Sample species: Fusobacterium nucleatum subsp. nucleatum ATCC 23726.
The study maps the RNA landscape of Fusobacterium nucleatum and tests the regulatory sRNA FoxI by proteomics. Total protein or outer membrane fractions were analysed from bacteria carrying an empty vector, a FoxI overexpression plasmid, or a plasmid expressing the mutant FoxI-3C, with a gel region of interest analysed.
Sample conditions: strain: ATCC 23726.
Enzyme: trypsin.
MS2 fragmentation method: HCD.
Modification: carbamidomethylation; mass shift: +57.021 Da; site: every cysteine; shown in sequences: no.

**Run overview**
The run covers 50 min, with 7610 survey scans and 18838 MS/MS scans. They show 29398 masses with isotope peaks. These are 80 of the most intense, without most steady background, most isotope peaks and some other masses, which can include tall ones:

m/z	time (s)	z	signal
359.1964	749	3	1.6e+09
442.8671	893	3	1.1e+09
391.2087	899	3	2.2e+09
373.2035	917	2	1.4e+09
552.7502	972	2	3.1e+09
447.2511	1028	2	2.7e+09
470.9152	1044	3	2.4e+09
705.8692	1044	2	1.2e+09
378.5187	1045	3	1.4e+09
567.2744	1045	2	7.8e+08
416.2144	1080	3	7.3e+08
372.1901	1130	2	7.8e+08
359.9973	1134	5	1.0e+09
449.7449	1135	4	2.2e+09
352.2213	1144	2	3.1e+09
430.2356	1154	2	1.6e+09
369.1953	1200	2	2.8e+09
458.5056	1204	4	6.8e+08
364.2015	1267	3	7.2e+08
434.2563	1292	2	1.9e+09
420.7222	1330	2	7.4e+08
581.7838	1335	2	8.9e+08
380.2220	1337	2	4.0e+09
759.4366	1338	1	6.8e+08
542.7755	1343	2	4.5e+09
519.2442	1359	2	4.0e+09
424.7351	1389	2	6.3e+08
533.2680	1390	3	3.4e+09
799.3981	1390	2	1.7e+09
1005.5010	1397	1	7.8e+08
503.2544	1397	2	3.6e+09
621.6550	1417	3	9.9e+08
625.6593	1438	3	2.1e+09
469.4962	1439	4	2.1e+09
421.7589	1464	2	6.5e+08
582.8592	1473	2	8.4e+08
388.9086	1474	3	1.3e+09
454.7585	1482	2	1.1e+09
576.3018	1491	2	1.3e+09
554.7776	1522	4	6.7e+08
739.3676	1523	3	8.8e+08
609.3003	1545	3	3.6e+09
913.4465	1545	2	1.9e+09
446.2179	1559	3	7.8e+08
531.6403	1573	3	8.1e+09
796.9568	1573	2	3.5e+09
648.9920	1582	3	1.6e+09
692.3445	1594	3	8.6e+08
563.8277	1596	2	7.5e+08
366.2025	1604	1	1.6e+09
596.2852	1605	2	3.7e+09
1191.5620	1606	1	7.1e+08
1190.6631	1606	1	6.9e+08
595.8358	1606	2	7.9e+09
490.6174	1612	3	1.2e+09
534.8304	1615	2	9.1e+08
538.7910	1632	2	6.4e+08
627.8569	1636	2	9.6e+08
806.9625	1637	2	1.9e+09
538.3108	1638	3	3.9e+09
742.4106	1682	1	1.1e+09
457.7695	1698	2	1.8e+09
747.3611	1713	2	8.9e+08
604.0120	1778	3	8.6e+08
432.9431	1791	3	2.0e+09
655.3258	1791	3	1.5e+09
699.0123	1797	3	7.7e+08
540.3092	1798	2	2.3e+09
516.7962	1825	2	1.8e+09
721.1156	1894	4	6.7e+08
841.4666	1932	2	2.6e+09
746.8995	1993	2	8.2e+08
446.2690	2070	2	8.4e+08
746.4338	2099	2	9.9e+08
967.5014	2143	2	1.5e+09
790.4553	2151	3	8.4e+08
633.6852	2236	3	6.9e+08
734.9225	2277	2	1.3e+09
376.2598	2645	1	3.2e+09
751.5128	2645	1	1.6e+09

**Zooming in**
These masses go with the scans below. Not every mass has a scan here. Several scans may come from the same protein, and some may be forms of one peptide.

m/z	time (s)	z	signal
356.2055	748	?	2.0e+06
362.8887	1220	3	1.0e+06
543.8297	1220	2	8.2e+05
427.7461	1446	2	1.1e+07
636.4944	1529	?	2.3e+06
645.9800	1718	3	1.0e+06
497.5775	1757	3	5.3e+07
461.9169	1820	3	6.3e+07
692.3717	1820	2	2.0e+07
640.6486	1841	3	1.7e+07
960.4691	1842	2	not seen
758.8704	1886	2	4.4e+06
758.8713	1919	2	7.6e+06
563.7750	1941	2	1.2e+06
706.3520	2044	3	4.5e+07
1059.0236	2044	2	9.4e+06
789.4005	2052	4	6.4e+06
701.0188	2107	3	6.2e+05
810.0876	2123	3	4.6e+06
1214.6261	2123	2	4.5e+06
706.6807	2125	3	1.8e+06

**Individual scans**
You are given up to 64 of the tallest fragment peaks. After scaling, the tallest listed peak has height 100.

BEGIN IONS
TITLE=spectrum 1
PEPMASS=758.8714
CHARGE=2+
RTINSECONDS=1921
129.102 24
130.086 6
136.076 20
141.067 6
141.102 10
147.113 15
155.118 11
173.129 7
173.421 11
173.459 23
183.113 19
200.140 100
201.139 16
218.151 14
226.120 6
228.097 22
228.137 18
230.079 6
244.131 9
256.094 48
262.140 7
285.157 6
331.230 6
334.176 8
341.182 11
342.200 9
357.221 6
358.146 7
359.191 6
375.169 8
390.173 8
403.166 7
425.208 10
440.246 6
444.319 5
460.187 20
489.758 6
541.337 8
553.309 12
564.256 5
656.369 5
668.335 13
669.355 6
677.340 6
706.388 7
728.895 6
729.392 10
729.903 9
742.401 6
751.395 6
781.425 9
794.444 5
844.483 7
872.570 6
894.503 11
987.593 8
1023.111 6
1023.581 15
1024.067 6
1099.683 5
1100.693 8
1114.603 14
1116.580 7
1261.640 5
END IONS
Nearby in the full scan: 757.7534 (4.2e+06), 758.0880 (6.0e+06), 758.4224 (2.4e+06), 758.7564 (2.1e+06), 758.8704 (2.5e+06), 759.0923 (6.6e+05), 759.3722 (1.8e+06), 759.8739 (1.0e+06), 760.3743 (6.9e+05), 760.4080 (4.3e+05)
Plausible peptides:
* [+26.0157]-NDFGYLIDKYDK: weak, 45%
* [+26.0157]-NDFGYIIDKYDK: weak, 45%
The I/L forms fit the peaks equally well.
Source protein: Metallo-beta-lactamase domain protein (HMPREF0397_1186, D5RDA1)
Assigned peaks, assuming the first:
147.113	y1+
262.140	y2+
425.208	y3+
553.309	y4+
668.335	y5+
781.425	y6+
894.503	y7+
1114.603	y9+
1261.640	y10+
141.067	b1+
256.094	b2+
403.166	b3+
460.187	b4+
129.102	y1-H2O+
130.086	y1-NH3+
244.131	y2-H2O+
228.097	a2+
375.169	a3+
136.076	immonium Y

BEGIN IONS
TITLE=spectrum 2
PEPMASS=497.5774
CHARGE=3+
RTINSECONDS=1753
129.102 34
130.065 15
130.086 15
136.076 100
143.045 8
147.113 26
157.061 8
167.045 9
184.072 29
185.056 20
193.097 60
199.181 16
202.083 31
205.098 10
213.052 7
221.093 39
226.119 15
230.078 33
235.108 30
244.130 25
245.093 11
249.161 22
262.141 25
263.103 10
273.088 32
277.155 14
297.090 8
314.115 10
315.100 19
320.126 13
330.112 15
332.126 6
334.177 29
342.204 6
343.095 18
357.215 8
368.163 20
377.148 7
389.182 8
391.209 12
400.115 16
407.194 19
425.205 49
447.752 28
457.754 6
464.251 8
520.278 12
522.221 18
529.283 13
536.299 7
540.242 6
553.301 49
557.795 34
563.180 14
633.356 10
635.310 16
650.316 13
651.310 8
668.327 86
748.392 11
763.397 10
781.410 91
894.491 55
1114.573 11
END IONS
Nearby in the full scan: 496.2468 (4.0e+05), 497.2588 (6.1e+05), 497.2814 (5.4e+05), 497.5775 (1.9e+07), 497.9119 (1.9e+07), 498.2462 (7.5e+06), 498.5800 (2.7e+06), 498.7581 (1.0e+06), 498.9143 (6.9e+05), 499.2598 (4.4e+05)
Plausible peptides:
* NDFGYLIDKYDK: weak, 50%
* NDFGYIIDKYDK: weak, 50%
The I/L forms fit the peaks equally well.
Source protein: Metallo-beta-lactamase domain protein (HMPREF0397_1186, D5RDA1)
Assigned peaks, assuming the first:
147.113	y1+
262.141	y2+
425.205	y3+
553.301	y4+
277.155	y4++
668.327	y5+
781.410	y6+
391.209	y6++
894.491	y7+
447.752	y7++
529.283	y8++
1114.573	y9+
557.795	y9++
230.078	b2+
377.148	b3+
129.102	y1-H2O+
130.086	y1-NH3+
244.130	y2-H2O+
407.194	y3-H2O+
650.316	y5-H2O+
763.397	y6-H2O+
520.278	y8-H2O++
213.052	b2-NH3+
202.083	a2+
193.097	int. GY-CO
205.098	int. FG
221.093	int. GY
235.108	int. DF-CO
263.103	int. DF
320.126	int. DFG
334.177	int. GYL
342.204	int. LID
357.215	int. IDK
368.163	int. FGY
522.221	int. DKYD
136.076	immonium Y

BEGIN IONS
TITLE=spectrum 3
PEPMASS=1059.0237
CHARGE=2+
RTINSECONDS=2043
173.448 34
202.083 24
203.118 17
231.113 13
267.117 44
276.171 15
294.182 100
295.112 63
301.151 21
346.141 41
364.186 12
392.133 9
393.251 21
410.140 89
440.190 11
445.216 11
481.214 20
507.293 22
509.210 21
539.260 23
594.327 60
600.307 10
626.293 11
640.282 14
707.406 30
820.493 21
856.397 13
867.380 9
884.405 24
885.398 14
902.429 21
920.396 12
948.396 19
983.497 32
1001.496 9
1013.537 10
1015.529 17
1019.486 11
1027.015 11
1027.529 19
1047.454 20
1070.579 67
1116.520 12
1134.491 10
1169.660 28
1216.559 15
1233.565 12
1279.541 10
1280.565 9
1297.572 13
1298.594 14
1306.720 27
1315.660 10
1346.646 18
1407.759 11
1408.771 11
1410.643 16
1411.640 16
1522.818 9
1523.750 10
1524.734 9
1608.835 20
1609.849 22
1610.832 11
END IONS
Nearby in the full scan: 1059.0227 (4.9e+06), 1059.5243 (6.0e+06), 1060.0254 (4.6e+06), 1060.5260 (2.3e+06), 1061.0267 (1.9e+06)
Plausible peptides:
* M[+15.9949]FDVSNTHVSYLISNVFK: very strong, 99%
Source protein: Metallo-beta-lactamase domain protein (HMPREF0397_1186, D5RDA1)
Assigned peaks:
294.182	y2+
393.251	y3+
507.293	y4+
594.327	y5+
707.406	y6+
820.493	y7+
1070.579	y9+
1169.660	y10+
1306.720	y11+
1407.759	y12+
1608.835	y14+
295.112	b2+
410.140	b3+
509.210	b4+
948.396	b8+
1047.454	b9+
1134.491	b10+
1297.572	b11+
1410.643	b12+
276.171	y2-H2O+
231.113	b2-CH4SO+
346.141	b3-CH4SO+
392.133	b3-H2O+
1233.565	b11-CH4SO+
1279.541	b11-H2O+
640.282	b11-H2O++
1346.646	b12-CH4SO+
267.117	a2+
481.214	a4+
920.396	a8+
202.083	int. SN
301.151	int. VSN
364.186	int. SYL
440.190	int. SNTH
1408.771	y12+ isotope
1411.640	b12+ isotope
1609.849	y14+ isotope

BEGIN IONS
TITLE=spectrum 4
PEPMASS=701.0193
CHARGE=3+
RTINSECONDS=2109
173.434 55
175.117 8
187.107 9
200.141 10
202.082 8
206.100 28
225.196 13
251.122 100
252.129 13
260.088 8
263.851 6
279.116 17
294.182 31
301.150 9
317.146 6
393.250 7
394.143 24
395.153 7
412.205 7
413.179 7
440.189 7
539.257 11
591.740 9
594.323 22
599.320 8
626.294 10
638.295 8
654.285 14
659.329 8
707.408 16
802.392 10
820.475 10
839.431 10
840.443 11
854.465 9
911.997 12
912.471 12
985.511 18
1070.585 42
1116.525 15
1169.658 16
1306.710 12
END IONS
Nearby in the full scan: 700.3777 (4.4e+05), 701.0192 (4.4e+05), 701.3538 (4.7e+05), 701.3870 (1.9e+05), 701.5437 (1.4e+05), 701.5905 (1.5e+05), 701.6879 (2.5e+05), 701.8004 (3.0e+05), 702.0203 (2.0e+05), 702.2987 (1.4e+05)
Compared with scan 3, the neutral mass is about 16.00 Da lighter. Recurring here: that scan's y2+, y3+, y5+, y6+, y9+, y10+ and y11+. Shifted by that mass: that scan's b2+ to 279.116, b3+ to 394.143.
Plausible peptides:
* MFDVSNTHVSYLISNVFK: very strong, 99%
Source protein: Metallo-beta-lactamase domain protein (HMPREF0397_1186, D5RDA1)
Assigned peaks:
294.182	y2+
393.250	y3+
594.323	y5+
707.408	y6+
1070.585	y9+
1169.658	y10+
1306.710	y11+
854.465	y15++
985.511	y17++
279.116	b2+
394.143	b3+
251.122	a2+
187.107	int. VS
202.082	int. SN
301.150	int. VSN
440.189	int. SNTH

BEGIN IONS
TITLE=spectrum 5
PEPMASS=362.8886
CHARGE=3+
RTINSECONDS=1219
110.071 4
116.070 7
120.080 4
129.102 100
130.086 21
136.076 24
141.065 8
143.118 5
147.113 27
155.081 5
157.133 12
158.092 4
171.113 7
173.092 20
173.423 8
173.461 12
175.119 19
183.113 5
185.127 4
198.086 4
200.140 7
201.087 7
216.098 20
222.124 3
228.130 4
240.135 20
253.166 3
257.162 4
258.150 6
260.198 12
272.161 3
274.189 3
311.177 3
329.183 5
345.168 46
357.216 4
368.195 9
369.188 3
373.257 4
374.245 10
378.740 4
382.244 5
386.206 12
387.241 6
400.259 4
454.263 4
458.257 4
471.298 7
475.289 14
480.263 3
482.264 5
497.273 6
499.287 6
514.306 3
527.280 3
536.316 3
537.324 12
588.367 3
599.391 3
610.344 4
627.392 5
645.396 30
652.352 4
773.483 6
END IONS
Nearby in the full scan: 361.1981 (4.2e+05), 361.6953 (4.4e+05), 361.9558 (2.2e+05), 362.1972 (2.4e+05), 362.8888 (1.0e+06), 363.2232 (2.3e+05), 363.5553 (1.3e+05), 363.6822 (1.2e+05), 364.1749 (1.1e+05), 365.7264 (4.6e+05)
Plausible peptides:
* LAEKGITNIK: very strong, 99%
Source protein: Metallo-beta-lactamase domain protein (HMPREF0397_1186, D5RDA1)
Assigned peaks:
147.113	y1+
260.198	y2+
374.245	y3+
475.289	y4+
588.367	y5+
645.396	y6+
773.483	y7+
387.241	y7++
185.127	b2+
499.287	b5+
357.216	b7++
129.102	y1-H2O+
130.086	y1-NH3+
458.257	y4-NH3+
627.392	y6-H2O+
378.740	y7-NH3++
482.264	b5-NH3+
157.133	a2+
272.161	int. GIT
329.183	int. AEK
386.206	int. AEKG

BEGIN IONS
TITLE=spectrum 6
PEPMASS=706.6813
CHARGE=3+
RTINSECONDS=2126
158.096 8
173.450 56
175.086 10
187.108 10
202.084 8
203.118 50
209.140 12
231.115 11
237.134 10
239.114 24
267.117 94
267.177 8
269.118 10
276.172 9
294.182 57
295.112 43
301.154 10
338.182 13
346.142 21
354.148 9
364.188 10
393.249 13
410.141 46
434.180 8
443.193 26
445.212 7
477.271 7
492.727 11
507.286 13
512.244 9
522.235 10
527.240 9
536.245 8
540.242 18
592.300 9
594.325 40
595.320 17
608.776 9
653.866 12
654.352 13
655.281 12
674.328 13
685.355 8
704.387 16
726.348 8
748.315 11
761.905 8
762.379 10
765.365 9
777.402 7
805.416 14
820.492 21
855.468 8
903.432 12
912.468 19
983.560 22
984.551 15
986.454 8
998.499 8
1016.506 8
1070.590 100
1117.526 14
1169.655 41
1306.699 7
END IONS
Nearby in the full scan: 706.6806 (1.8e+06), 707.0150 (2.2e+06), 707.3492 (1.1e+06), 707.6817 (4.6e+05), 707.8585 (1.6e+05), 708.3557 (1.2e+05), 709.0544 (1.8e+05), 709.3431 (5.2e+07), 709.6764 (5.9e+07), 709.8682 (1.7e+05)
Relative to scan 3, the neutral mass is about 0.99 Da heavier. Shared peaks include scan 3's y2+, y3+, y4+, y5+, y7+, y9+, y10+ and y11+.
Plausible peptides:
* M[+15.9949]FDVSN[+0.9840]THVSYLISNVFK: very strong, 98%
Source protein: Metallo-beta-lactamase domain protein (HMPREF0397_1186, D5RDA1)
Assigned peaks:
294.182	y2+
393.249	y3+
507.286	y4+
594.325	y5+
820.492	y7+
983.560	y8+
1070.590	y9+
1169.655	y10+
1306.699	y11+
653.866	y11++
704.387	y12++
761.905	y13++
805.416	y14++
912.468	y16++
295.112	b2+
410.141	b3+
986.454	b17++
276.172	y2-H2O+
231.115	b2-CH4SO+
346.142	b3-CH4SO+
445.212	b4-CH4SO+
748.315	b7-CH4SO+
267.117	a2+
187.108	int. VS
202.084	int. SN
209.140	int. HV-CO
237.134	int. HV
239.114	int. TH
301.154	int. SNV
338.182	int. THV
364.188	int. SYL
477.271	int. SYLI

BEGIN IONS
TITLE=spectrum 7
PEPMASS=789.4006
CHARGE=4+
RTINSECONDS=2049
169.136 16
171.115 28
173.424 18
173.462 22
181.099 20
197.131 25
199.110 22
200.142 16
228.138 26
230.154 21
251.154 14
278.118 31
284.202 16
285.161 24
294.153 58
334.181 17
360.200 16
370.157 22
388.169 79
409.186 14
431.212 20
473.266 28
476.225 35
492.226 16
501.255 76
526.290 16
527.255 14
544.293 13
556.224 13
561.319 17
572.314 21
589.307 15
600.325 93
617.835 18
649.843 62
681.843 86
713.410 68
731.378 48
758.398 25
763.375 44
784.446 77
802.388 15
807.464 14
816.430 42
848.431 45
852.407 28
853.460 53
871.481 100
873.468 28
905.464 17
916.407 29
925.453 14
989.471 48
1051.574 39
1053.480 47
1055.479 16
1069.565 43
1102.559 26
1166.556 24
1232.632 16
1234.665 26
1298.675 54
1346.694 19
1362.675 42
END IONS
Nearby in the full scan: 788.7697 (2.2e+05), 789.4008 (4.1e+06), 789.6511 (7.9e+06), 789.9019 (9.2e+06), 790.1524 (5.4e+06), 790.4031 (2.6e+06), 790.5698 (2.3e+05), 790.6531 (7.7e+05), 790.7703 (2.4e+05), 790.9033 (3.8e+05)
Plausible peptides:
* YSHIVIASPTYNLGIYPVIHNFVM[+15.9949]DM[+15.9949]K: weak, 50%
* YSHLVIASPTYNLGIYPVIHNFVM[+15.9949]DM[+15.9949]K: weak, 50%
The I/L forms fit the peaks equally well.
Source protein: Metallo-beta-lactamase domain protein (HMPREF0397_1186, D5RDA1)
Assigned peaks, assuming the first:
294.153	y2+
409.186	y3+
556.224	y4+
916.407	y7+
1053.480	y8+
1166.556	y9+
1362.675	y11+
681.843	y11++
763.375	y12++
848.431	y14++
388.169	b3+
501.255	b4+
600.325	b5+
713.410	b6+
784.446	b7+
871.481	b8+
1346.694	b12+
230.154	y2-CH4SO+
852.407	y7-CH4SO+
989.471	y8-CH4SO+
1102.559	y9-CH4SO+
1298.675	y11-CH4SO+
649.843	y11-CH4SO++
731.378	y12-CH4SO++
816.430	y14-CH4SO++
370.157	b3-H2O+
853.460	b8-H2O+
526.290	b10-H2O++
169.136	int. PV-CO
171.115	int. LG
181.099	int. PT-H2O
197.131	int. PV
199.110	int. PT
200.142	int. NL-CO
228.138	int. NL
251.154	int. HI
278.118	int. YN
284.202	int. VIA
285.161	int. NLG
334.181	int. GIY
360.200	int. YPV
476.225	int. PTYN
589.307	int. PTYNL

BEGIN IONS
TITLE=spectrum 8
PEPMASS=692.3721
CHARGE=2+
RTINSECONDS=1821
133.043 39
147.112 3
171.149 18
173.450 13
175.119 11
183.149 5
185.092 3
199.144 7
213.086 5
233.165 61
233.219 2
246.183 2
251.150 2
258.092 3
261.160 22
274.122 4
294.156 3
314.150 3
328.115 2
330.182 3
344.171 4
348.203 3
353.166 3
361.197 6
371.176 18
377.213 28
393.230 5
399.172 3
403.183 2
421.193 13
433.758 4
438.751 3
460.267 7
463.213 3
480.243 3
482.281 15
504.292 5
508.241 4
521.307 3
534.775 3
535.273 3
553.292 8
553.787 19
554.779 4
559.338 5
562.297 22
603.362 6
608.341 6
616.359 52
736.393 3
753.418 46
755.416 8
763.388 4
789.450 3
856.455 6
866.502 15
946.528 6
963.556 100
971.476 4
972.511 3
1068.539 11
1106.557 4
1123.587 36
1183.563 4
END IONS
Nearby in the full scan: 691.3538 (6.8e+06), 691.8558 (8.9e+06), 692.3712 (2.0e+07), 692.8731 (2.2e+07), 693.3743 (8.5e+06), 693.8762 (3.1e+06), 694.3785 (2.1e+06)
Plausible peptides:
* FICPLHGVVWR: very strong, 99%
Source protein: Metallo-beta-lactamase domain protein (HMPREF0397_1186, D5RDA1)
Assigned peaks:
175.119	y1+
361.197	y2+
460.267	y3+
559.338	y4+
616.359	y5+
753.418	y6+
377.213	y6++
866.502	y7+
433.758	y7++
963.556	y8+
482.281	y8++
1123.587	y9+
562.297	y9++
261.160	b2+
421.193	b3+
344.171	y2-NH3+
736.393	y6-NH3+
946.528	y8-NH3+
1106.557	y9-NH3+
553.787	y9-NH3++
403.183	b3-H2O+
233.165	a2+
171.149	int. VV-CO
199.144	int. VV
251.150	int. LH
258.092	int. CP
274.122	int. IC
294.156	int. HGV
348.203	int. PLH
371.176	int. ICP
504.292	int. PLHGV
603.362	int. PLHGVV
133.043	immonium C(cam)

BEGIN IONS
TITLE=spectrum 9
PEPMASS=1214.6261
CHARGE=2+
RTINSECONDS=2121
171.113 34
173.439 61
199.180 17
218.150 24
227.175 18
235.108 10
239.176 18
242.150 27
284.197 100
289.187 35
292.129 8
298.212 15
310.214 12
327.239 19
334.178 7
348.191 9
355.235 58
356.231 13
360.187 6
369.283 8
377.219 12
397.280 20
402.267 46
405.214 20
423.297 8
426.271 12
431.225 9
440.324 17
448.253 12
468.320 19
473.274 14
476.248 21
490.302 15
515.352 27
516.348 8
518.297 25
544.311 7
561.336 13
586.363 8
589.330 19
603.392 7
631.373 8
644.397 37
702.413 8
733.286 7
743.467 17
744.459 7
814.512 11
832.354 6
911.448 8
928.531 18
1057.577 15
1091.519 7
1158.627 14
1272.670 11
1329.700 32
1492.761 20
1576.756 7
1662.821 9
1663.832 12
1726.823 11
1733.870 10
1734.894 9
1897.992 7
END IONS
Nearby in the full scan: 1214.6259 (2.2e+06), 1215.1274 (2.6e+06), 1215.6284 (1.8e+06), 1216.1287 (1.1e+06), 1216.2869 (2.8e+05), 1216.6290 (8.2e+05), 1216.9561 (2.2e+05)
Plausible peptides:
* GILIAYASM[+15.9949]YGNTENAVEILAAK: very strong, 99%
Source protein: Metallo-beta-lactamase domain protein (HMPREF0397_1186, D5RDA1)
Assigned peaks:
218.150	y2+
289.187	y3+
402.267	y4+
515.352	y5+
644.397	y6+
743.467	y7+
814.512	y8+
928.531	y9+
1057.577	y10+
1158.627	y11+
1272.670	y12+
1329.700	y13+
1492.761	y14+
1726.823	y16+
171.113	b2+
284.197	b3+
397.280	b4+
468.320	b5+
631.373	b6+
702.413	b7+
1662.821	y16-CH4SO+
1733.870	y17-CH4SO+
369.283	a4+
440.324	a5+
199.180	int. IL-CO
227.175	int. IL
235.108	int. AY
298.212	int. LIA
348.191	int. IAY
1663.832	y16-CH4SO+ isotope

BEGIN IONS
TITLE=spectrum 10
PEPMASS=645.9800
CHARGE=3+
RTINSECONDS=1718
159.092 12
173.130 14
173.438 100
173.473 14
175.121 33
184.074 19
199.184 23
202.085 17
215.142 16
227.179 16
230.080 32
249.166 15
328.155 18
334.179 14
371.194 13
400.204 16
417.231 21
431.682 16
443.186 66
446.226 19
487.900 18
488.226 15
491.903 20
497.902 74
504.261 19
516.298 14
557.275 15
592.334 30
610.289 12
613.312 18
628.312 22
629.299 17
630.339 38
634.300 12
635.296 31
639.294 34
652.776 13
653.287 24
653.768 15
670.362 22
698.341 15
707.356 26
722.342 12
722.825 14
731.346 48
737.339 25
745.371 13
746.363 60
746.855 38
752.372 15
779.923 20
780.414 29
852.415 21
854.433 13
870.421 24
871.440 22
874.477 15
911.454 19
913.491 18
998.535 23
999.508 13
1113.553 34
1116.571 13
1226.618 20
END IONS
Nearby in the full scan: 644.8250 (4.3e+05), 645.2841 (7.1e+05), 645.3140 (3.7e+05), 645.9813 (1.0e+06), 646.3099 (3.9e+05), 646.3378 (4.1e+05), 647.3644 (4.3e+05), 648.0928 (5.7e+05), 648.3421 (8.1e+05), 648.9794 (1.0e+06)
Plausible peptides:
* NDFGYLIDKYDKW[+15.9949]SR: very weak, 35%
* NDFGYIIDKYDKW[+15.9949]SR: very weak, 35%
The I/L forms fit the peaks equally well.
Source protein: Metallo-beta-lactamase domain protein (HMPREF0397_1186, D5RDA1), if the peptide is right
Assigned peaks, assuming the first:
175.121	y1+
707.356	y5+
870.421	y6+
1113.553	y8+
557.275	y8++
670.362	y10++
780.414	y12++
911.454	y14++
230.080	b2+
852.415	y6-H2O+
202.085	a2+
159.092	immonium W

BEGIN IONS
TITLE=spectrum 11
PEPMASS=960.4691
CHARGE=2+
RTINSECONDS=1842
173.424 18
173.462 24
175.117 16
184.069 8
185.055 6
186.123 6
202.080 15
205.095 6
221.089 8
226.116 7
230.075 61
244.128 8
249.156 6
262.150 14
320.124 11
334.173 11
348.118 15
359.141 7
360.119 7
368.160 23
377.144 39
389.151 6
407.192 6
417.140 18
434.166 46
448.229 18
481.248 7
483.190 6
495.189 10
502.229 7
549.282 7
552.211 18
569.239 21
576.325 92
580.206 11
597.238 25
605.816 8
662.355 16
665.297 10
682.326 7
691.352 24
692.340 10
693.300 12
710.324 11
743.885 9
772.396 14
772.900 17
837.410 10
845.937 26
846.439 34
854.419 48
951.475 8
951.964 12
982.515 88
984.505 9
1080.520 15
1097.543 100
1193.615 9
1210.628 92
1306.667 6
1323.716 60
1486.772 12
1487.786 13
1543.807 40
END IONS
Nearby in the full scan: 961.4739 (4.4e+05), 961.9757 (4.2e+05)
Plausible peptides:
* NDFGYLIDKYDKWSR: weak, 50%
* NDFGYIIDKYDKWSR: weak, 50%
The I/L forms fit the peaks equally well.
Source protein: Metallo-beta-lactamase domain protein (HMPREF0397_1186, D5RDA1)
Assigned peaks, assuming the first:
175.117	y1+
262.150	y2+
448.229	y3+
576.325	y4+
691.352	y5+
854.419	y6+
982.515	y7+
1097.543	y8+
549.282	y8++
1210.628	y9+
605.816	y9++
1323.716	y10+
662.355	y10++
1486.772	y11+
743.885	y11++
1543.807	y12+
772.396	y12++
845.937	y13++
230.075	b2+
377.144	b3+
434.166	b4+
597.238	b5+
710.324	b6+
1080.520	y8-NH3+
1193.615	y9-NH3+
1306.667	y10-NH3+
837.410	y13-NH3++
359.141	b3-H2O+
360.119	b3-NH3+
417.140	b4-NH3+
580.206	b5-NH3+
693.300	b6-NH3+
202.080	a2+
569.239	a5+
951.475	prec-H2O++
951.964	prec-NH3++
205.095	int. FG
244.128	int. DK
320.124	int. DFG
368.160	int. FGY
407.192	int. DKY
481.248	int. FGYL
483.190	int. DFGY
772.900	y12++ isotope
846.439	y13++ isotope
1487.786	y11+ isotope

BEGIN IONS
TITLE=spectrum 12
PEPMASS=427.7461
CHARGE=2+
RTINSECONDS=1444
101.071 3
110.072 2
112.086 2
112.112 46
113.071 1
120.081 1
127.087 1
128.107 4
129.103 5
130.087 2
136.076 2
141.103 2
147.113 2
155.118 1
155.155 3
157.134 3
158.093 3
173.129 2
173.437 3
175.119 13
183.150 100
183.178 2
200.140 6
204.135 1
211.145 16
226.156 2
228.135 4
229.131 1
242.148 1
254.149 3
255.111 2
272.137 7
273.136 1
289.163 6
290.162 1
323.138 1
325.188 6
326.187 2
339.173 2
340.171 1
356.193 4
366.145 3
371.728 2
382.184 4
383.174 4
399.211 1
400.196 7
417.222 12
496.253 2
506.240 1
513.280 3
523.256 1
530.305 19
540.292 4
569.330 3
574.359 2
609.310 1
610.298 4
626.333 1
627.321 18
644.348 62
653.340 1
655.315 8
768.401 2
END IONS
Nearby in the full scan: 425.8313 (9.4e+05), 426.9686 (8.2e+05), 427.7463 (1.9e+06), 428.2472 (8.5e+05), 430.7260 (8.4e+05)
Plausible peptides:
* [+26.0157]-ALNLQNR: strong, 85%
Source protein: Metallo-beta-lactamase domain protein (HMPREF0397_1186, D5RDA1)
Assigned peaks:
175.119	y1+
289.163	y2+
417.222	y3+
530.305	y4+
644.348	y5+
211.145	b2+
325.188	b3+
158.093	y1-NH3+
272.137	y2-NH3+
399.211	y3-H2O+
400.196	y3-NH3+
513.280	y4-NH3+
627.321	y5-NH3+
183.150	a2+
200.140	int. LN-CO
228.135	int. LN
242.148	int. LQ
356.193	int. NLQ
101.071	immonium Q
112.086	immonium R-NH3

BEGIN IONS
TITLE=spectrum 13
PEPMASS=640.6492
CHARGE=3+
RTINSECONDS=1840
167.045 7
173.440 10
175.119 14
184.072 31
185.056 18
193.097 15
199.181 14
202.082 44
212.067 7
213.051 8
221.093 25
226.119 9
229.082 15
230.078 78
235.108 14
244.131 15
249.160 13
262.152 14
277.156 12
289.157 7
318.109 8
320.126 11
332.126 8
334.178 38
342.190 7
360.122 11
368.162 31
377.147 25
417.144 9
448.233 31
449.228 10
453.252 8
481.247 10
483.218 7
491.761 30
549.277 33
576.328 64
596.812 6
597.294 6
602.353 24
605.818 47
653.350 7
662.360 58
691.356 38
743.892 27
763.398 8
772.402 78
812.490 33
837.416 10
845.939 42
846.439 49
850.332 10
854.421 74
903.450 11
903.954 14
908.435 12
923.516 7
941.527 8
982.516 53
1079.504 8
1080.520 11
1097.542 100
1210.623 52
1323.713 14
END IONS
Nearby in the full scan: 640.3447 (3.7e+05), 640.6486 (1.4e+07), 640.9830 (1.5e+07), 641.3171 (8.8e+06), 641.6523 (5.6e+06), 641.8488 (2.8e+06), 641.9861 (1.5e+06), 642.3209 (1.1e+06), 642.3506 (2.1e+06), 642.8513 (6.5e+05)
Plausible peptides:
* NDFGYLIDKYDKWSR: weak, 50%
* NDFGYIIDKYDKWSR: weak, 50%
The I/L forms fit the peaks equally well.
Source protein: Metallo-beta-lactamase domain protein (HMPREF0397_1186, D5RDA1)
Assigned peaks, assuming the first:
175.119	y1+
262.152	y2+
448.233	y3+
576.328	y4+
691.356	y5+
854.421	y6+
982.516	y7+
491.761	y7++
1097.542	y8+
549.277	y8++
1210.623	y9+
605.818	y9++
1323.713	y10+
662.360	y10++
743.892	y11++
772.402	y12++
845.939	y13++
903.450	y14++
230.078	b2+
377.147	b3+
1080.520	y8-NH3+
596.812	y9-H2O++
653.350	y10-H2O++
763.398	y12-H2O++
837.416	y13-NH3++
212.067	b2-H2O+
213.051	b2-NH3+
360.122	b3-NH3+
417.144	b4-NH3+
202.082	a2+
193.097	int. GY-CO
221.093	int. GY
244.131	int. DK
249.160	int. YL-CO
277.156	int. YL
320.126	int. DFG
334.178	int. GYL
368.162	int. FGY
481.247	int. FGYL
846.439	y13++ isotope
903.954	y14++ isotope

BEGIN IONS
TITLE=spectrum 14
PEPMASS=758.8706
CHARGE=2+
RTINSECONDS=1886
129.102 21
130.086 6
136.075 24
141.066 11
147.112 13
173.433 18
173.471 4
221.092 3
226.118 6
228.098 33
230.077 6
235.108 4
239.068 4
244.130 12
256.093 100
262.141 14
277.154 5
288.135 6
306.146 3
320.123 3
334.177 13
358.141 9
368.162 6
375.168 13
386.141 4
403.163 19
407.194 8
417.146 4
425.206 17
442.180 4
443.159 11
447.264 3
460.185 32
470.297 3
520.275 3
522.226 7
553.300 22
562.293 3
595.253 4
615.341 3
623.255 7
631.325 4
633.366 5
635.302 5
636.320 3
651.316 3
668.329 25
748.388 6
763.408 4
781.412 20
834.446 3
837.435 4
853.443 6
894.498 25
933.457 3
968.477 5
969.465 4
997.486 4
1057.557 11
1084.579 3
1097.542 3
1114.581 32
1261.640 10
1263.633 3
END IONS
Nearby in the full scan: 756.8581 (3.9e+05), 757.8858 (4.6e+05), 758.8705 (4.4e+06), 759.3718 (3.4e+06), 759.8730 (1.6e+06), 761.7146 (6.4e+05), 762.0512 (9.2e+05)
Plausible peptides:
* [+26.0157]-NDFGYLIDKYDK: weak, 45%
* [+26.0157]-NDFGYIIDKYDK: weak, 45%
The I/L forms fit the peaks equally well.
Source protein: Metallo-beta-lactamase domain protein (HMPREF0397_1186, D5RDA1)
Assigned peaks, assuming the first:
147.112	y1+
262.141	y2+
425.206	y3+
553.300	y4+
668.329	y5+
781.412	y6+
894.498	y7+
1057.557	y8+
1114.581	y9+
1261.640	y10+
631.325	y10++
141.066	b1+
256.093	b2+
403.163	b3+
460.185	b4+
623.255	b5+
129.102	y1-H2O+
130.086	y1-NH3+
244.130	y2-H2O+
407.194	y3-H2O+
763.408	y6-H2O+
520.275	y8-H2O++
1097.542	y9-NH3+
239.068	b2-NH3+
386.141	b3-NH3+
442.180	b4-H2O+
443.159	b4-NH3+
228.098	a2+
375.168	a3+
595.253	a5+
221.092	int. GY
277.154	int. YL
320.123	int. DFG
334.177	int. GYL
368.162	int. FGY
447.264	int. GYLI
470.297	int. LIDK
136.075	immonium Y

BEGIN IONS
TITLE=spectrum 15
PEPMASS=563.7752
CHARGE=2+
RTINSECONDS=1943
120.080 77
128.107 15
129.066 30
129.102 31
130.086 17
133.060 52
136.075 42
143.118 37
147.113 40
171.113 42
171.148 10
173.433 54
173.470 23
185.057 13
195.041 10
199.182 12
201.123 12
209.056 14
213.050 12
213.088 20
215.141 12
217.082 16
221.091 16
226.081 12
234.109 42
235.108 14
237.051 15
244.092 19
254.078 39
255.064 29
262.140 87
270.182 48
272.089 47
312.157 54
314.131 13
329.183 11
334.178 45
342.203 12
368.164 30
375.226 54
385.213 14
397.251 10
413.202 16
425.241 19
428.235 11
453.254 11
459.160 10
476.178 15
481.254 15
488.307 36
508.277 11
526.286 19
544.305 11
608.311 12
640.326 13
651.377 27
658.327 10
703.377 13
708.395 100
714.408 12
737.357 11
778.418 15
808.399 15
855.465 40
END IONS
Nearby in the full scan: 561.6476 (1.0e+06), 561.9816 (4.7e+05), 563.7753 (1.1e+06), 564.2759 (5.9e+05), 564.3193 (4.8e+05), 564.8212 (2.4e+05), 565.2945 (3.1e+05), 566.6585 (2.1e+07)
Plausible peptides:
* [+42.0106]-NDFGYLIDK: weak, 45%
* [+42.0106]-NDFGYIIDK: weak, 45%
The I/L forms fit the peaks equally well.
Source protein: Metallo-beta-lactamase domain protein (HMPREF0397_1186, D5RDA1)
Assigned peaks, assuming the first:
147.113	y1+
262.140	y2+
375.226	y3+
488.307	y4+
651.377	y5+
708.395	y6+
855.465	y7+
428.235	y7++
272.089	b2+
476.178	b4+
129.102	y1-H2O+
130.086	y1-NH3+
254.078	b2-H2O+
255.064	b2-NH3+
129.066	a1+
244.092	a2+
221.091	int. GY
334.178	int. GYL
342.203	int. LID
368.164	int. FGY
120.080	immonium F
136.075	immonium Y

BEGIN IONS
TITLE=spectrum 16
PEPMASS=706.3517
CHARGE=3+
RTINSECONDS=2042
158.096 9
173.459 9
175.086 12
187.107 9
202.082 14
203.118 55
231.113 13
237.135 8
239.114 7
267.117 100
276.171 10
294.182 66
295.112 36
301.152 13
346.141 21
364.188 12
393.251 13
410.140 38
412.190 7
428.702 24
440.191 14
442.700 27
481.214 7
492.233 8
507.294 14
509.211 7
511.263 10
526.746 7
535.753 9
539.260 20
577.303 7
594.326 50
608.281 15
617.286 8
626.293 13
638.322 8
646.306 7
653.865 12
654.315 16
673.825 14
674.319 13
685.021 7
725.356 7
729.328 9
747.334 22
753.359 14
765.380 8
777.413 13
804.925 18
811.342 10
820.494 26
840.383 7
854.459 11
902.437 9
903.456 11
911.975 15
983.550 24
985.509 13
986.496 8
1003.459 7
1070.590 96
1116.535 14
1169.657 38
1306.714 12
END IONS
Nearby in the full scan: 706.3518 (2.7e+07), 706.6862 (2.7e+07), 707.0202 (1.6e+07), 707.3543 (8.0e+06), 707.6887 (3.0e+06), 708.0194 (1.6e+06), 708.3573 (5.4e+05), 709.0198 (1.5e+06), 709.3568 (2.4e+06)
The same neutral mass as scan 3, in a different charge state and at about the same time. Shared peaks include that scan's y2+, y3+, y4+, y5+, y7+, y9+, y10+ and y11+.
Plausible peptides:
* M[+15.9949]FDVSNTHVSYLISNVFK: very strong, 99%
Source protein: Metallo-beta-lactamase domain protein (HMPREF0397_1186, D5RDA1)
Assigned peaks:
294.182	y2+
393.251	y3+
507.294	y4+
594.326	y5+
820.494	y7+
983.550	y8+
1070.590	y9+
1169.657	y10+
1306.714	y11+
653.865	y11++
804.925	y14++
854.459	y15++
911.975	y16++
985.509	y17++
295.112	b2+
410.140	b3+
509.211	b4+
276.171	y2-H2O+
577.303	y5-NH3+
903.456	y16-NH3++
231.113	b2-CH4SO+
346.141	b3-CH4SO+
747.334	b7-CH4SO+
753.359	b13-H2O++
267.117	a2+
481.214	a4+
685.021	prec-CH4SO+++
187.107	int. VS
202.082	int. SN
237.135	int. HV
239.114	int. TH
301.152	int. VSN
364.188	int. SYL
440.191	int. SNTH

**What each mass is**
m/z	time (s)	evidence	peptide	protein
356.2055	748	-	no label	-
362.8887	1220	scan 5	LAEKGITNIK	Metallo-beta-lactamase domain protein (D5RDA1)
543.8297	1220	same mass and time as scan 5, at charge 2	LAEKGITNIK	Metallo-beta-lactamase domain protein (D5RDA1)
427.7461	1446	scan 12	[+26.0157]-ALNLQNR	Metallo-beta-lactamase domain protein (D5RDA1)
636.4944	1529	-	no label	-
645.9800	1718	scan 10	NDFGYLIDKYDKW[+15.9949]SR (only a guess)	Metallo-beta-lactamase domain protein (D5RDA1), if the peptide is right
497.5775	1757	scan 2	NDFGYLIDKYDK (I or L uncertain)	Metallo-beta-lactamase domain protein (D5RDA1)
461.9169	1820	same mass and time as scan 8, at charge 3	FICPLHGVVWR	Metallo-beta-lactamase domain protein (D5RDA1)
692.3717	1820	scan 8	FICPLHGVVWR	Metallo-beta-lactamase domain protein (D5RDA1)
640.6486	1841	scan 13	NDFGYLIDKYDKWSR (I or L uncertain)	Metallo-beta-lactamase domain protein (D5RDA1)
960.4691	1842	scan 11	NDFGYLIDKYDKWSR (I or L uncertain)	Metallo-beta-lactamase domain protein (D5RDA1)
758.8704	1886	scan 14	[+26.0157]-NDFGYLIDKYDK (I or L uncertain)	Metallo-beta-lactamase domain protein (D5RDA1)
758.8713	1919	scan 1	[+26.0157]-NDFGYLIDKYDK (I or L uncertain)	Metallo-beta-lactamase domain protein (D5RDA1)
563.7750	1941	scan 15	[+42.0106]-NDFGYLIDK (I or L uncertain)	Metallo-beta-lactamase domain protein (D5RDA1)
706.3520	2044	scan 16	M[+15.9949]FDVSNTHVSYLISNVFK	Metallo-beta-lactamase domain protein (D5RDA1)
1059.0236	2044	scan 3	M[+15.9949]FDVSNTHVSYLISNVFK	Metallo-beta-lactamase domain protein (D5RDA1)
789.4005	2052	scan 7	YSHIVIASPTYNLGIYPVIHNFVM[+15.9949]DM[+15.9949]K (I or L uncertain)	Metallo-beta-lactamase domain protein (D5RDA1)
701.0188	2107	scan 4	MFDVSNTHVSYLISNVFK	Metallo-beta-lactamase domain protein (D5RDA1)
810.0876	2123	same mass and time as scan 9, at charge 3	GILIAYASM[+15.9949]YGNTENAVEILAAK	Metallo-beta-lactamase domain protein (D5RDA1)
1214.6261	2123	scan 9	GILIAYASM[+15.9949]YGNTENAVEILAAK	Metallo-beta-lactamase domain protein (D5RDA1)
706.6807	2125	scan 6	M[+15.9949]FDVSN[+0.9840]THVSYLISNVFK	Metallo-beta-lactamase domain protein (D5RDA1)

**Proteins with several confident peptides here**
- Scans 1, 2, 3, 4, 5, 6, 7, 8, 9, 11, 12, 13, 14, 15 and 16: 9 peptides of Metallo-beta-lactamase domain protein (HMPREF0397_1186, D5RDA1). These scans cover residues 226-251 and 258-342 of its 405 residues. Scan 10 may belong here too.